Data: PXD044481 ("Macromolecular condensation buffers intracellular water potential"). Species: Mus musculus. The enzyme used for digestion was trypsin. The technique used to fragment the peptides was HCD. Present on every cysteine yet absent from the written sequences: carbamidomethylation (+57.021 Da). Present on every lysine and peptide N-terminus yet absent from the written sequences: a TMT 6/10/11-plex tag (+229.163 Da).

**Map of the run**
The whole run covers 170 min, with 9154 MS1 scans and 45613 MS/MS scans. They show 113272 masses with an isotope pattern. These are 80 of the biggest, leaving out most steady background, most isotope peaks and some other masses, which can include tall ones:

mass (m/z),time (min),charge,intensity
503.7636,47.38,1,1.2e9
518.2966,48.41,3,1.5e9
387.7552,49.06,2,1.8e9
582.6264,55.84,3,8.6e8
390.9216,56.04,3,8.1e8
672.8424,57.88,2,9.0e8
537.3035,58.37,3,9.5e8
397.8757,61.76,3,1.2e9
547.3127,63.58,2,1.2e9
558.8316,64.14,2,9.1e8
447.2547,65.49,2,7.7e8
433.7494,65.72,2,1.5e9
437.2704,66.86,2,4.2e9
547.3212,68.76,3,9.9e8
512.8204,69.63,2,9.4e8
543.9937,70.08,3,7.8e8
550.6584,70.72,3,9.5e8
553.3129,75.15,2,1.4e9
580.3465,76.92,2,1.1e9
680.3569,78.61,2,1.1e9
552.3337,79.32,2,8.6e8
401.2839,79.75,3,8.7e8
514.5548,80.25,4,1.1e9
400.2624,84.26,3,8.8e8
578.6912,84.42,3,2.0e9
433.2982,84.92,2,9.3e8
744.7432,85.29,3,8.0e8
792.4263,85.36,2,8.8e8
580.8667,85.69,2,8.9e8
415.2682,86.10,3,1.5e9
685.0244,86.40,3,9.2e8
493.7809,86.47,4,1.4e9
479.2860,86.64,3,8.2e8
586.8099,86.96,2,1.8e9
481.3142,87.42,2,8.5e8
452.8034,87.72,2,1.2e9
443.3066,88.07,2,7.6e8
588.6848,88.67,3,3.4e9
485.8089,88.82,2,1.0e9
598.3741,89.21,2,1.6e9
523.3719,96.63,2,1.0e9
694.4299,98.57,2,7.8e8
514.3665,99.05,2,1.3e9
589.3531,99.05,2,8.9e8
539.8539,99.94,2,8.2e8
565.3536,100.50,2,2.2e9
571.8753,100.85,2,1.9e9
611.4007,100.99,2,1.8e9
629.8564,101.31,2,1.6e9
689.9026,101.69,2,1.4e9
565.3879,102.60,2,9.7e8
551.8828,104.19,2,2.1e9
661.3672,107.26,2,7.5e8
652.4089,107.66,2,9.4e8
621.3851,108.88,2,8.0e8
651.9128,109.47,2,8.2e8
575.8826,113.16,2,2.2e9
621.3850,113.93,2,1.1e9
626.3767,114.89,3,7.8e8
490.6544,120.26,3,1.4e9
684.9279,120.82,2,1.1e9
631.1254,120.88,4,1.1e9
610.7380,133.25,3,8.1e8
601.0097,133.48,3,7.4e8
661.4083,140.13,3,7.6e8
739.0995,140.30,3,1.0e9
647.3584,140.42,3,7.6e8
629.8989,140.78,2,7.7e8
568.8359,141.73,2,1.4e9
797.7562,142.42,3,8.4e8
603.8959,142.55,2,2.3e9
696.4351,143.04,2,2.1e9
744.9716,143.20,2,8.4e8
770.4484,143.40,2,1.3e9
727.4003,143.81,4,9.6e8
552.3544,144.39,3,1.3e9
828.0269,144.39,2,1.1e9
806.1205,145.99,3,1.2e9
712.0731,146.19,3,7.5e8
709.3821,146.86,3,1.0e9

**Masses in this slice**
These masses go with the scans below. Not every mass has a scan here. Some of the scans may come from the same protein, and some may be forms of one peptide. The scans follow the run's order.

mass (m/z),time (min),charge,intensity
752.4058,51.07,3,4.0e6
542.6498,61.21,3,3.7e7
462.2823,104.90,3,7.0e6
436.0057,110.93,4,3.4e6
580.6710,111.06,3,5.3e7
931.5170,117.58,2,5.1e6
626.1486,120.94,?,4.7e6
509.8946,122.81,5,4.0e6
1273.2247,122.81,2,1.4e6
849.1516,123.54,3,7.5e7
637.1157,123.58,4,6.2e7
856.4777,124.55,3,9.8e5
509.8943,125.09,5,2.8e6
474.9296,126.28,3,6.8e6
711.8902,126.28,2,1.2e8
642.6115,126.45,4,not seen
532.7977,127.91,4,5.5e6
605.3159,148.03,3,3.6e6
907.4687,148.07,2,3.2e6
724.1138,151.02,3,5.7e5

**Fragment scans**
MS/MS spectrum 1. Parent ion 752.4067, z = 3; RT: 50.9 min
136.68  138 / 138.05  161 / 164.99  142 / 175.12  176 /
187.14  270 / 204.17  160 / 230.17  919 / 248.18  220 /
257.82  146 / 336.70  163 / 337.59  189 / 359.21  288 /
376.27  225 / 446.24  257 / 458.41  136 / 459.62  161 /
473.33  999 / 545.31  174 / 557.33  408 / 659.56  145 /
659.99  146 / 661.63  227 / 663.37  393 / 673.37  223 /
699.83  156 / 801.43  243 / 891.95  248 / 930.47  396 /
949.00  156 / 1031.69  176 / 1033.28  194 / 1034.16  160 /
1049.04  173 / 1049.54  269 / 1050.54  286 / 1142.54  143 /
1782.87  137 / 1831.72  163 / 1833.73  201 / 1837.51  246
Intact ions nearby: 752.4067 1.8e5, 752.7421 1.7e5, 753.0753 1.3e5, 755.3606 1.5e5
Assignment: ESVQQEPDREQVQPK
Confidence: near certain
Source protein: Ubiquitin-conjugating enzyme E2 E2 (Ube2e2, Q91W82)
Peak identities: 473.33 is y_2 | 230.17 is intact tag | 557.33 is y_7²⁺ | 930.47 is b_6 | 663.37 is y_9²⁺ | 359.21 is b_1 | 446.24 is b_2 | 891.95 is b_13²⁺ | 801.43 is b_5 | 376.27 is y_1 | 673.37 is b_4 | 545.31 is b_3 | 949.00 is y_14²⁺ | 1142.54 is b_8 | 1782.87 is b_13

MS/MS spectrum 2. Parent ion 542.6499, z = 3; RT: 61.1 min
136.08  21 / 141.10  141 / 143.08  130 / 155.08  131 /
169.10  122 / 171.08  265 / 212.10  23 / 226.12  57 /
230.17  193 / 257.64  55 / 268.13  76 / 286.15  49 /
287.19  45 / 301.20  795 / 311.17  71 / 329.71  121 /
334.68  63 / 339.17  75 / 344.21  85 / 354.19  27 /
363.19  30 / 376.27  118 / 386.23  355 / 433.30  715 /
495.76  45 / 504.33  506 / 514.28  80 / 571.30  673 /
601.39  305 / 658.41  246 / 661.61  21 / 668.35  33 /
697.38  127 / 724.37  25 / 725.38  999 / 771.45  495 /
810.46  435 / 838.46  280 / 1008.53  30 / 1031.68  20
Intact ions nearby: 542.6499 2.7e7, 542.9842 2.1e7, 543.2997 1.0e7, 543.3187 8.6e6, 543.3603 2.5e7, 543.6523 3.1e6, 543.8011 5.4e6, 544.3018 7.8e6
Assignment: unidentified

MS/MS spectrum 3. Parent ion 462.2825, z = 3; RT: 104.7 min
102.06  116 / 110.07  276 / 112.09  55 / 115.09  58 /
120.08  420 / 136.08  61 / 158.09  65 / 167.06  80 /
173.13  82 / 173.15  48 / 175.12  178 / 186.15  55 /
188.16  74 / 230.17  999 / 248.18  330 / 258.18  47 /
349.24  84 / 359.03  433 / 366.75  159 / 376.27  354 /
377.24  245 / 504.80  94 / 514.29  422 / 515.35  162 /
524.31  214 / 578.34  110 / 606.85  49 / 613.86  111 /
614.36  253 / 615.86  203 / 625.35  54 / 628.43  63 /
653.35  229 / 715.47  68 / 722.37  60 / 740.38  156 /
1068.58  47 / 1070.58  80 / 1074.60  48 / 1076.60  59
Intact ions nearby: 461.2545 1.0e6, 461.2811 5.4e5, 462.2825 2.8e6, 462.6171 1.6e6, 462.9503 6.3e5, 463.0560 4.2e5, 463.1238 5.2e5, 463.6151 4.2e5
Assignment: FFESLRK
Confidence: near certain
Source protein: Interferon-induced, double-stranded RNA-activated protein kinase (Eif2ak2, Q03963)
Peak identities: 230.17 is intact tag | 120.08 is imm F | 376.27 is y_1 | 377.24 is b_1 | 653.35 is b_3 | 524.31 is b_2 | 515.35 is y_2-NH3 | 366.75 is y_4²⁺ | 740.38 is b_4 | 102.06 is imm E | 504.80 is y_6²⁺ | 349.24 is a_1 | 715.47 is y_4-NH3 | 628.43 is y_3-NH3 | 722.37 is b_4-H2O | 112.09 is imm R-NH3 | 625.35 is a_3 | 258.18 is y_2-NH3²⁺

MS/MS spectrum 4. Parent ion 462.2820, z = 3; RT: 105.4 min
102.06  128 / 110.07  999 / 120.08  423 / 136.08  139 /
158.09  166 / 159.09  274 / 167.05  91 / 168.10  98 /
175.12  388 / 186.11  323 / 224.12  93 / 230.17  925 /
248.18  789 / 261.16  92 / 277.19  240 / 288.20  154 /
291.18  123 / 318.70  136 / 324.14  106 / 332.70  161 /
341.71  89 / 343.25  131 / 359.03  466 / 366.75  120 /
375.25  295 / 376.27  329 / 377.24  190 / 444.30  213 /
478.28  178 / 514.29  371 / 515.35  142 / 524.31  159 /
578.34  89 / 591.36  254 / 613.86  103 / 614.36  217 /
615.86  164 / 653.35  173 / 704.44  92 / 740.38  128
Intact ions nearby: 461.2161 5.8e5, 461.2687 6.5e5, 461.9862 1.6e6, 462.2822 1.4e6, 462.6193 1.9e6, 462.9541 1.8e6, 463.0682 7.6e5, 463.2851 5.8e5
The same precursor as scan 3. Recurring here: that scan's b_1, b_2, b_3, b_4, y_1 and y_4²⁺.
Assignment: FFESLRK
Confidence: very likely
Source protein: Interferon-induced, double-stranded RNA-activated protein kinase (Eif2ak2, Q03963)
Peak identities: 230.17 is intact tag | 120.08 is imm F | 376.27 is y_1 | 377.24 is b_1 | 653.35 is b_3 | 524.31 is b_2 | 515.35 is y_2-NH3 | 740.38 is b_4 | 102.06 is imm E | 366.75 is y_4²⁺

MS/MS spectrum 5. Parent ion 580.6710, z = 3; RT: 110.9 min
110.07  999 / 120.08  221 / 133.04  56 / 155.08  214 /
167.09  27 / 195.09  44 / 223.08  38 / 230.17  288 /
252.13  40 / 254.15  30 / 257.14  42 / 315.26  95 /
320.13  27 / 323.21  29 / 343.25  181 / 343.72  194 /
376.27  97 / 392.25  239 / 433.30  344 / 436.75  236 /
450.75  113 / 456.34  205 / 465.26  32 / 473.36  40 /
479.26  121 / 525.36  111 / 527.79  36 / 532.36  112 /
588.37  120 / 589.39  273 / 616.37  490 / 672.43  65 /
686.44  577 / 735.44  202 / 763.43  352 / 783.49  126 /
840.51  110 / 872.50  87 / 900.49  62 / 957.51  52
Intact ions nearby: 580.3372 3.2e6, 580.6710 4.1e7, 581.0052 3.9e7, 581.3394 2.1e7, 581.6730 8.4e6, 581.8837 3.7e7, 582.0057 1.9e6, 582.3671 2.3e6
Assignment: ILCFHGPPGVGK
Confidence: near certain
Source protein: Lon protease homolog, mitochondrial (Lonp1, Q8CGK3)
Peak identities: 110.07 is imm H | 686.44 is y_5 | 616.37 is b_3 | 763.43 is b_4 | 433.30 is y_2 | 230.17 is intact tag | 589.39 is y_4 | 392.25 is y_6²⁺ | 120.08 is imm F | 155.08 is internal GP | 456.34 is b_2 | 735.44 is a_4 | 343.72 is y_5²⁺ | 343.25 is b_1 | 783.49 is y_6 | 479.26 is b_6²⁺ | 588.37 is a_3 | 450.75 is b_5²⁺ | 532.36 is y_3 | 840.51 is y_7 | 376.27 is y_1 | 315.26 is a_1 | 872.50 is a_5 | 900.49 is b_5 | 133.04 is imm C(cam) | 957.51 is b_6 | 195.09 is internal HG | 252.13 is internal GPP | 527.79 is b_7²⁺ | 254.15 is internal PGV | 167.09 is internal HG-CO

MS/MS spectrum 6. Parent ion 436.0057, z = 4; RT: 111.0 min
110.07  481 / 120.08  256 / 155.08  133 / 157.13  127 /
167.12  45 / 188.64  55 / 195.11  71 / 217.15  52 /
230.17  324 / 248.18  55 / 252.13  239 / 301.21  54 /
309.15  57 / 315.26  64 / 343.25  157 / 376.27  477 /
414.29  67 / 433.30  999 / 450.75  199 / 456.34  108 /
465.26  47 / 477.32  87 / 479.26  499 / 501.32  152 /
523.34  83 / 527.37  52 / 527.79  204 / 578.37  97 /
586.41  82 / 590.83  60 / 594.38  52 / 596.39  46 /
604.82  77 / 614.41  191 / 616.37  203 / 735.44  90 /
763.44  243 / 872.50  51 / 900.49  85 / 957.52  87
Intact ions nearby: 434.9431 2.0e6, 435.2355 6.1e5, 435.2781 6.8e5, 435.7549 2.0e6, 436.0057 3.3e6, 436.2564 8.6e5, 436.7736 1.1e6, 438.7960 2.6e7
Assignment: ILCFHGPPGVGK selected as M+1
Confidence: near certain
Source protein: Lon protease homolog, mitochondrial (Lonp1, Q8CGK3)
Peak identities: 433.30 is y_2 | 479.26 is b_6²⁺ | 110.07 is imm H | 376.27 is y_1 | 230.17 is intact tag | 120.08 is imm F | 763.44 is b_4 | 252.13 is internal GPP | 527.79 is b_7²⁺ | 616.37 is b_3 | 450.75 is b_5²⁺ | 343.25 is b_1 | 155.08 is internal GP | 456.34 is b_2 | 735.44 is a_4 | 957.52 is b_6 | 900.49 is b_5 | 604.82 is b_9²⁺ | 195.11 is internal PP | 315.26 is a_1 | 309.15 is internal GPPG | 188.64 is y_1²⁺ | 217.15 is y_2²⁺ | 872.50 is a_5 | 167.12 is internal PP-CO

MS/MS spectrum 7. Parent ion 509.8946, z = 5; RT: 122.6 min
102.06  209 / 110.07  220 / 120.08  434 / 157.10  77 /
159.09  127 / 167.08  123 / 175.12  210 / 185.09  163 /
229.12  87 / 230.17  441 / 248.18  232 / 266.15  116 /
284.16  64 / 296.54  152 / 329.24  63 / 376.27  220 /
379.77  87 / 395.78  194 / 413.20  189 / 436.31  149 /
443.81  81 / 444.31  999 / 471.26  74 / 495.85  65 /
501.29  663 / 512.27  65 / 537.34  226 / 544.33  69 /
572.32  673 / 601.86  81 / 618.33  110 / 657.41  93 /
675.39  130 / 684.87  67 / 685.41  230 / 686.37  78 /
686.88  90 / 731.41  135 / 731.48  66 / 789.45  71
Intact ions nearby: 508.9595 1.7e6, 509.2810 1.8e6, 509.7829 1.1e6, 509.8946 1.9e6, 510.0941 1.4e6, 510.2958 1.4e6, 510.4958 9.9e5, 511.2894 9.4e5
Assignment: VGDAIPSVEVFEGEPGKK
Confidence: near certain
Source protein: Peroxiredoxin-5, mitochondrial (Prdx5, P99029)
Peak identities: 444.31 is y_4²⁺ | 572.32 is b_4 | 501.29 is b_3 | 230.17 is intact tag | 120.08 is imm F | 537.34 is y_6²⁺ | 376.27 is y_1 | 102.06 is imm E | 395.78 is y_3²⁺ | 413.20 is internal PSVE | 185.09 is internal PS | 296.54 is y_4³⁺ | 675.39 is y_8²⁺ | 167.08 is internal PS-H2O | 266.15 is internal PSV-H2O | 229.12 is internal VE | 601.86 is y_7²⁺ | 157.10 is internal PS-CO | 789.45 is y_10²⁺ | 544.33 is a_4 | 512.27 is internal PSVEV | 284.16 is internal PSV | 329.24 is b_1

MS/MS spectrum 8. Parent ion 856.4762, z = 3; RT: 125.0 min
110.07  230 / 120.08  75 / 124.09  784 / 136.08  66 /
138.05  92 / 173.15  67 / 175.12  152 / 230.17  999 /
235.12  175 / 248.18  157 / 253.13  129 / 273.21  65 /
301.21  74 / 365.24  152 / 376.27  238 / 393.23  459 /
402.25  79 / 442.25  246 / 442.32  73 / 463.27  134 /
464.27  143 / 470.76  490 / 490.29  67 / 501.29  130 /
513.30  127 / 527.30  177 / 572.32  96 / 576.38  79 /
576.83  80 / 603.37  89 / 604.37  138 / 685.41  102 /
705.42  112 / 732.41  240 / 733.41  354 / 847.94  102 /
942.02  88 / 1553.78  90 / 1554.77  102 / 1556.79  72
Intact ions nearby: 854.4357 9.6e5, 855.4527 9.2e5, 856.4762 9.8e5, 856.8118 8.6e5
Assignment: VGDAIPSVEVFEGEPGKK, carrying a sodium ion in place of a proton (+21.982 Da) at an undetermined site
Confidence: toss-up
Source protein: Peroxiredoxin-5, mitochondrial (Prdx5, P99029), if the peptide is right
Peak identities: 230.17 is intact tag | 376.27 is y_1 | 501.29 is b_3 | 685.41 is b_5 | 572.32 is b_4 | 942.02 is y_13²⁺ | 120.08 is imm F

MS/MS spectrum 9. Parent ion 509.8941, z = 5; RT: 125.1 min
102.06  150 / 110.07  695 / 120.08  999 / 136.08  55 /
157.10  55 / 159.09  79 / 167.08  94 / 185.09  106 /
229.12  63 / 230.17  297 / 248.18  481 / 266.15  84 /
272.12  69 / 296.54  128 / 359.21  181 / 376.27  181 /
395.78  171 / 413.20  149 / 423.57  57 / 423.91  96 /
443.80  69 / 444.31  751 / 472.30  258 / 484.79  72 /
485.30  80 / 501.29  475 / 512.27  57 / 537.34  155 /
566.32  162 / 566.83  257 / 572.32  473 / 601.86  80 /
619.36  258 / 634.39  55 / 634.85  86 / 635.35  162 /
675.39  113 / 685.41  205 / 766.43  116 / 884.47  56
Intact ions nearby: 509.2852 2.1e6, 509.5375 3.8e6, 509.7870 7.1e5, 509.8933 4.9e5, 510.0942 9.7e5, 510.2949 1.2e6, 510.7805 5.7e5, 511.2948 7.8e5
Same precursor as scan 7, but 3 min later. The peaks in common include scan 7's b_4, y_1, y_3²⁺, y_4²⁺, y_4³⁺, y_6²⁺, y_7²⁺ and y_8²⁺.
Assignment: VGDAIPSVEVFEGEPGKK
Confidence: near certain
Source protein: Peroxiredoxin-5, mitochondrial (Prdx5, P99029)
Peak identities: 120.08 is imm F | 444.31 is y_4²⁺ | 501.29 is b_3 | 572.32 is b_4 | 230.17 is intact tag | 685.41 is b_5 | 376.27 is y_1 | 395.78 is y_3²⁺ | 537.34 is y_6²⁺ | 102.06 is imm E | 413.20 is internal PSVE | 296.54 is y_4³⁺ | 675.39 is y_8²⁺ | 185.09 is internal PS | 167.08 is internal PS-H2O | 601.86 is y_7²⁺ | 229.12 is internal VE | 512.27 is internal PSVEV | 157.10 is internal PS-CO

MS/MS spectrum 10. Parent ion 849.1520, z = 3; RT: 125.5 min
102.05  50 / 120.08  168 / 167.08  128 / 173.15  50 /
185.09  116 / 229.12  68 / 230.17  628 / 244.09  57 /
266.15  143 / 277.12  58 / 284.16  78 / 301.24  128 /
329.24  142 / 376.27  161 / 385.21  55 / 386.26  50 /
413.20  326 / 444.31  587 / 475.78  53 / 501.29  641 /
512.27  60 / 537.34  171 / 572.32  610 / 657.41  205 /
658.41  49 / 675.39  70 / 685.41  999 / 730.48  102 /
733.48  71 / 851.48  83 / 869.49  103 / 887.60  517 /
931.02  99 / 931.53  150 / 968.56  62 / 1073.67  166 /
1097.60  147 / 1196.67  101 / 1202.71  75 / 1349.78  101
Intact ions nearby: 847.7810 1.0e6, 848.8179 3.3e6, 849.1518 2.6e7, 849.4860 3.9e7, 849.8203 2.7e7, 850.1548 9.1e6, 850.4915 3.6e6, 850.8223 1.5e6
Same neutral mass as scan 9, at another charge and at about the same time. Recurring here: that scan's b_3, b_4, b_5, y_1, y_4²⁺, y_6²⁺ and y_8²⁺.
Assignment: VGDAIPSVEVFEGEPGKK
Confidence: near certain
Source protein: Peroxiredoxin-5, mitochondrial (Prdx5, P99029)
Peak identities: 685.41 is b_5 | 501.29 is b_3 | 230.17 is intact tag | 572.32 is b_4 | 444.31 is y_4²⁺ | 887.60 is y_4 | 413.20 is internal PSVE | 657.41 is a_5 | 537.34 is y_6²⁺ | 120.08 is imm F | 1073.67 is y_6 | 376.27 is y_1 | 931.53 is y_13²⁺ isotope | 1097.60 is b_9 | 266.15 is internal PSV-H2O | 329.24 is b_1 | 167.08 is internal PS-H2O | 301.24 is a_1 | 185.09 is internal PS | 869.49 is b_7 | 1196.67 is b_10 | 1349.78 is y_8 | 931.02 is y_13²⁺ | 851.48 is b_7-H2O | 284.16 is internal PSV | 1202.71 is y_7 | 675.39 is y_8²⁺ | 229.12 is internal VE | 968.56 is b_8 | 512.27 is internal PSVEV | 277.12 is internal FE | 244.09 is internal GDA | 386.26 is b_2 | 102.05 is imm E

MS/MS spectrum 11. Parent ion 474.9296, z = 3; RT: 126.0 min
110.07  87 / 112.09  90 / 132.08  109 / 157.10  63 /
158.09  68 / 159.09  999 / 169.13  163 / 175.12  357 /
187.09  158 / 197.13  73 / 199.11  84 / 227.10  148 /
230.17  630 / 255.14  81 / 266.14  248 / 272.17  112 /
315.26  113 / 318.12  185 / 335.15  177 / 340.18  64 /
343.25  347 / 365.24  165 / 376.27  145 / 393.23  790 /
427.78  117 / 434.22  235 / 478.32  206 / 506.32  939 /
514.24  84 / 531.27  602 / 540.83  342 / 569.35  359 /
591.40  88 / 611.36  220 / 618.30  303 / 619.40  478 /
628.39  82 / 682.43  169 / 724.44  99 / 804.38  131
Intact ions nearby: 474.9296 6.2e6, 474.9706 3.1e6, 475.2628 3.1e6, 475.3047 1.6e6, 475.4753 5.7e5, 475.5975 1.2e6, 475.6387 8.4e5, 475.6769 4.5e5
Assignment: YIIWSPVCR
Confidence: near certain
Source protein: Glutathione peroxidase 1 (Gpx1, P11352)
Peak identities: 159.09 is imm W | 506.32 is b_2 | 393.23 is b_1 | 230.17 is intact tag | 531.27 is y_4 | 619.40 is b_3 | 175.12 is y_1 | 618.30 is y_5 | 266.14 is y_4²⁺ | 434.22 is y_3 | 478.32 is a_2 | 318.12 is y_2-NH3 | 335.15 is y_2 | 365.24 is a_1 | 169.13 is internal PV-CO | 804.38 is y_6 | 112.09 is imm R-NH3 | 591.40 is a_3 | 514.24 is y_4-NH3 | 197.13 is internal PV | 158.09 is y_1-NH3

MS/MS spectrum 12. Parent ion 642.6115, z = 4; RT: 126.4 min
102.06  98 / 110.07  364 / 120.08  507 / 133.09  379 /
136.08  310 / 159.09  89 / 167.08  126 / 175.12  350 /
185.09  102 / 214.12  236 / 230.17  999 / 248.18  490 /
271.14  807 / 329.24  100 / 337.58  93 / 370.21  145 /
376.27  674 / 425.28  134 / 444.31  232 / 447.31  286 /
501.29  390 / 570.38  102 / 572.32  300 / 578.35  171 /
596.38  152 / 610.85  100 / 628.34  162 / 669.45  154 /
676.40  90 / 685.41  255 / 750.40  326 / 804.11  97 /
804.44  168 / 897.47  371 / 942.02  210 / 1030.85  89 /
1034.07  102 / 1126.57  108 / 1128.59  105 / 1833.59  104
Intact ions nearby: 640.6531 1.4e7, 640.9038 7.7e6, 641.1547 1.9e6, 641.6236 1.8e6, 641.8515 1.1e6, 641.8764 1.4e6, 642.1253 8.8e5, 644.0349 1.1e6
Assignment: VGDAIPSVEVFEGEPGKK plus a sodium ion in place of a proton (+21.982 Da), site not determined
Confidence: toss-up
Source protein: Peroxiredoxin-5, mitochondrial (Prdx5, P99029), if the peptide is right
Peak identities: 230.17 is intact tag | 376.27 is y_1 | 120.08 is imm F | 501.29 is b_3 | 572.32 is b_4 | 685.41 is b_5 | 444.31 is y_4²⁺ | 942.02 is y_13²⁺ | 628.34 is y_13³⁺ | 1034.07 is y_15²⁺ | 329.24 is b_1 | 102.06 is imm E

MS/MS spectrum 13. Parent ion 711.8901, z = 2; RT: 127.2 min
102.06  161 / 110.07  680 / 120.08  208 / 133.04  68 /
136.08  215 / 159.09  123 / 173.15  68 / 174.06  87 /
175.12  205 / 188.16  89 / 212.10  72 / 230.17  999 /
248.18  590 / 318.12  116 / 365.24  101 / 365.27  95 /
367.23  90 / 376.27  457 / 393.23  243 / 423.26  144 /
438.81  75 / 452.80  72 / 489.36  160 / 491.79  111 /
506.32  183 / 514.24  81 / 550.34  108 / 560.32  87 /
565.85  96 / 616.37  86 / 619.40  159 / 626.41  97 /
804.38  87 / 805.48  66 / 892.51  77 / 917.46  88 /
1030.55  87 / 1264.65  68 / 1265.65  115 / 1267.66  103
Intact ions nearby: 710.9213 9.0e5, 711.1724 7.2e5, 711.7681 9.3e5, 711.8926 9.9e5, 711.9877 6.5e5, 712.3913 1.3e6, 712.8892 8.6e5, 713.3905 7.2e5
Same neutral mass as scan 11, at another charge. Shared peaks include scan 11's b_1, b_2, b_3, y_1 and y_6.
Assignment: YIIWSPVCR
Confidence: near certain
Source protein: Glutathione peroxidase 1 (Gpx1, P11352)
Peak identities: 230.17 is intact tag | 393.23 is b_1 | 136.08 is imm Y | 175.12 is y_1 | 506.32 is b_2 | 619.40 is b_3 | 159.09 is imm W | 318.12 is y_2-NH3 | 365.24 is a_1 | 917.46 is y_7 | 804.38 is y_6 | 1030.55 is y_8 | 514.24 is y_4-NH3 | 892.51 is b_5 | 133.04 is imm C(cam) | 805.48 is b_4

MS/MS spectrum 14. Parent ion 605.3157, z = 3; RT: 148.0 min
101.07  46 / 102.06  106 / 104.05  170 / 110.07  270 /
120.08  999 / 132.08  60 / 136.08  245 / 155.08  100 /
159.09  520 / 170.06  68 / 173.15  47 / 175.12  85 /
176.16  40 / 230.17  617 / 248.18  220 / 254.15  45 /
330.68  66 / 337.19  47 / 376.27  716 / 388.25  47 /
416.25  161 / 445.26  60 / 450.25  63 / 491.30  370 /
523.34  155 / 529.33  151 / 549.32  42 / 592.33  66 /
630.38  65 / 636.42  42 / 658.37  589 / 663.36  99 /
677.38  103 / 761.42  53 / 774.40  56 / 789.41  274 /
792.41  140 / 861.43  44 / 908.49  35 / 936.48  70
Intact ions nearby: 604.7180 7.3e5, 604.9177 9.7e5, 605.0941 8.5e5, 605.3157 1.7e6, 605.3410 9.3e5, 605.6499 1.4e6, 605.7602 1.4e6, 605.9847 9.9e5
Assignment: WLEMFSNWDK
Confidence: near certain
Source protein: TBC1 domain family member 10B (Tbc1d10b, Q8BHL3)
Peak identities: 120.08 is imm F | 376.27 is y_1 | 230.17 is intact tag | 658.37 is b_3 | 159.09 is imm W | 491.30 is y_2 | 789.41 is b_4 | 104.05 is imm M | 416.25 is b_1 | 529.33 is b_2 | 102.06 is imm E | 677.38 is y_3 | 936.48 is b_5 | 330.68 is y_3-NH3²⁺ | 630.38 is a_3 | 774.40 is y_4-NH3 | 761.42 is a_4 | 388.25 is a_1 | 861.43 is y_5-NH3 | 908.49 is a_5

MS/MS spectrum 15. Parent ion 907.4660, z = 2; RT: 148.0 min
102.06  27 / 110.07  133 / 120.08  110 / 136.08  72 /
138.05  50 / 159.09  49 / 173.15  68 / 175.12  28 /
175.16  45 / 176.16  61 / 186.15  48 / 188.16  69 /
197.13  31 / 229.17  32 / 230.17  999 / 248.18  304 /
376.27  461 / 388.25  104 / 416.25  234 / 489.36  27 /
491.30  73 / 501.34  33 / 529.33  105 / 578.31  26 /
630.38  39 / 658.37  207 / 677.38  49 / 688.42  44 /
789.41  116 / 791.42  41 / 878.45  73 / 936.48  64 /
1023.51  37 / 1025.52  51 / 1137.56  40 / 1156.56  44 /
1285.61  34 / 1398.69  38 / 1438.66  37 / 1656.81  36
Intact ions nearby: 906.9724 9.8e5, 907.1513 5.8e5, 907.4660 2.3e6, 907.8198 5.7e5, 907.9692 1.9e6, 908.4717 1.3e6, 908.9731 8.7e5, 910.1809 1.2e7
The same neutral mass as scan 14, at another charge and at about the same time. Recurring here: scan 14's b_1, b_2, b_3, b_4, b_5, y_1, y_2 and y_3.
Assignment: WLEMFSNWDK
Confidence: near certain
Source protein: TBC1 domain family member 10B (Tbc1d10b, Q8BHL3)
Peak identities: 230.17 is intact tag | 376.27 is y_1 | 416.25 is b_1 | 658.37 is b_3 | 789.41 is b_4 | 120.08 is imm F | 529.33 is b_2 | 388.25 is a_1 | 491.30 is y_2 | 878.45 is y_5 | 936.48 is b_5 | 1025.52 is y_6 | 677.38 is y_3 | 159.09 is imm W | 1156.56 is y_7 | 791.42 is y_4 | 1137.56 is b_7 | 630.38 is a_3 | 1398.69 is y_9 | 1438.66 is b_9 | 1023.51 is b_6 | 1285.61 is y_8 | 501.34 is a_2 | 102.06 is imm E

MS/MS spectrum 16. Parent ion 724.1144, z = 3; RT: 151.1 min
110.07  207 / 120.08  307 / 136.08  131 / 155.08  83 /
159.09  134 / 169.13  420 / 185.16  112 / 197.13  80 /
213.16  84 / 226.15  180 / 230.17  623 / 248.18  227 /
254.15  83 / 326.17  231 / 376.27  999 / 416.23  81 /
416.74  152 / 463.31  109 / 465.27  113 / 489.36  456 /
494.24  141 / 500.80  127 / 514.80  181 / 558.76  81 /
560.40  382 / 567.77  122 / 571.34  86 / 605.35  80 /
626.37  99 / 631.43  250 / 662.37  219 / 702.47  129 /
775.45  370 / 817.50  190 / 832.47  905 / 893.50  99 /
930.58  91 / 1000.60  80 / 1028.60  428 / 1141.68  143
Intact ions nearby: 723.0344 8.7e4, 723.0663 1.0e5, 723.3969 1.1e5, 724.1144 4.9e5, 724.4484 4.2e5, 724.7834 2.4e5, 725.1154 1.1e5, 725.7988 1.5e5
Assignment: DIFGLGPVLVLDAAALK
Confidence: near certain
Source protein: Interferon-related developmental regulator 2 (Ifrd2, Q9D8U0)
Peak identities: 376.27 is y_1 | 832.47 is b_6 | 230.17 is intact tag | 489.36 is y_2 | 1028.60 is b_8 | 169.13 is internal PV-CO | 560.40 is y_3 | 775.45 is b_5 | 120.08 is imm F | 631.43 is y_4 | 662.37 is b_4 | 817.50 is y_6 | 1141.68 is b_9 | 702.47 is y_5 | 185.16 is internal VL-CO | 930.58 is y_7 | 213.16 is internal VL | 155.08 is internal GP | 254.15 is internal GPV | 605.35 is b_3 | 1000.60 is a_8 | 197.13 is internal PV

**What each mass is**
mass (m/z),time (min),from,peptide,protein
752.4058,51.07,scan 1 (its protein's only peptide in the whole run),ESVQQEPDREQVQPK,Ube2e2 (rests on one peptide)
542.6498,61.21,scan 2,no label,-
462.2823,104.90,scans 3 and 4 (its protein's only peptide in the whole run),FFESLRK,Eif2ak2 (rests on one peptide)
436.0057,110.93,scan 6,ILCFHGPPGVGK selected as M+1,Lonp1
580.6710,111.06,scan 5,ILCFHGPPGVGK,Lonp1
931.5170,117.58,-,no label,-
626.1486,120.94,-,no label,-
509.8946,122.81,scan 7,VGDAIPSVEVFEGEPGKK,Prdx5
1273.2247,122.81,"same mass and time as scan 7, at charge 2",VGDAIPSVEVFEGEPGKK,Prdx5
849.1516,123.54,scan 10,VGDAIPSVEVFEGEPGKK,Prdx5
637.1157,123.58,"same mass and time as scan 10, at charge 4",VGDAIPSVEVFEGEPGKK,Prdx5
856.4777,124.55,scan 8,"VGDAIPSVEVFEGEPGKK, carrying a sodium ion in place of a proton (+21.982 Da) at an undetermined site (only a guess)","Prdx5, if the peptide is right"
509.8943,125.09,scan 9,VGDAIPSVEVFEGEPGKK,Prdx5
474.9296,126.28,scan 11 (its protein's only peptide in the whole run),YIIWSPVCR,Gpx1 (rests on one peptide)
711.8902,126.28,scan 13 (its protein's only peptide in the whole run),YIIWSPVCR,Gpx1 (rests on one peptide)
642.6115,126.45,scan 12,"VGDAIPSVEVFEGEPGKK, carrying a sodium ion in place of a proton (+21.982 Da) at an undetermined site (only a guess)","Prdx5, if the peptide is right"
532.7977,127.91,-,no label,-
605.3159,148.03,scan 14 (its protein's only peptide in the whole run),WLEMFSNWDK,Tbc1d10b (rests on one peptide)
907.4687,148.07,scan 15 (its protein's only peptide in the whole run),WLEMFSNWDK,Tbc1d10b (rests on one peptide)
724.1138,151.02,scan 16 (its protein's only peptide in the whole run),DIFGLGPVLVLDAAALK,Ifrd2 (rests on one peptide)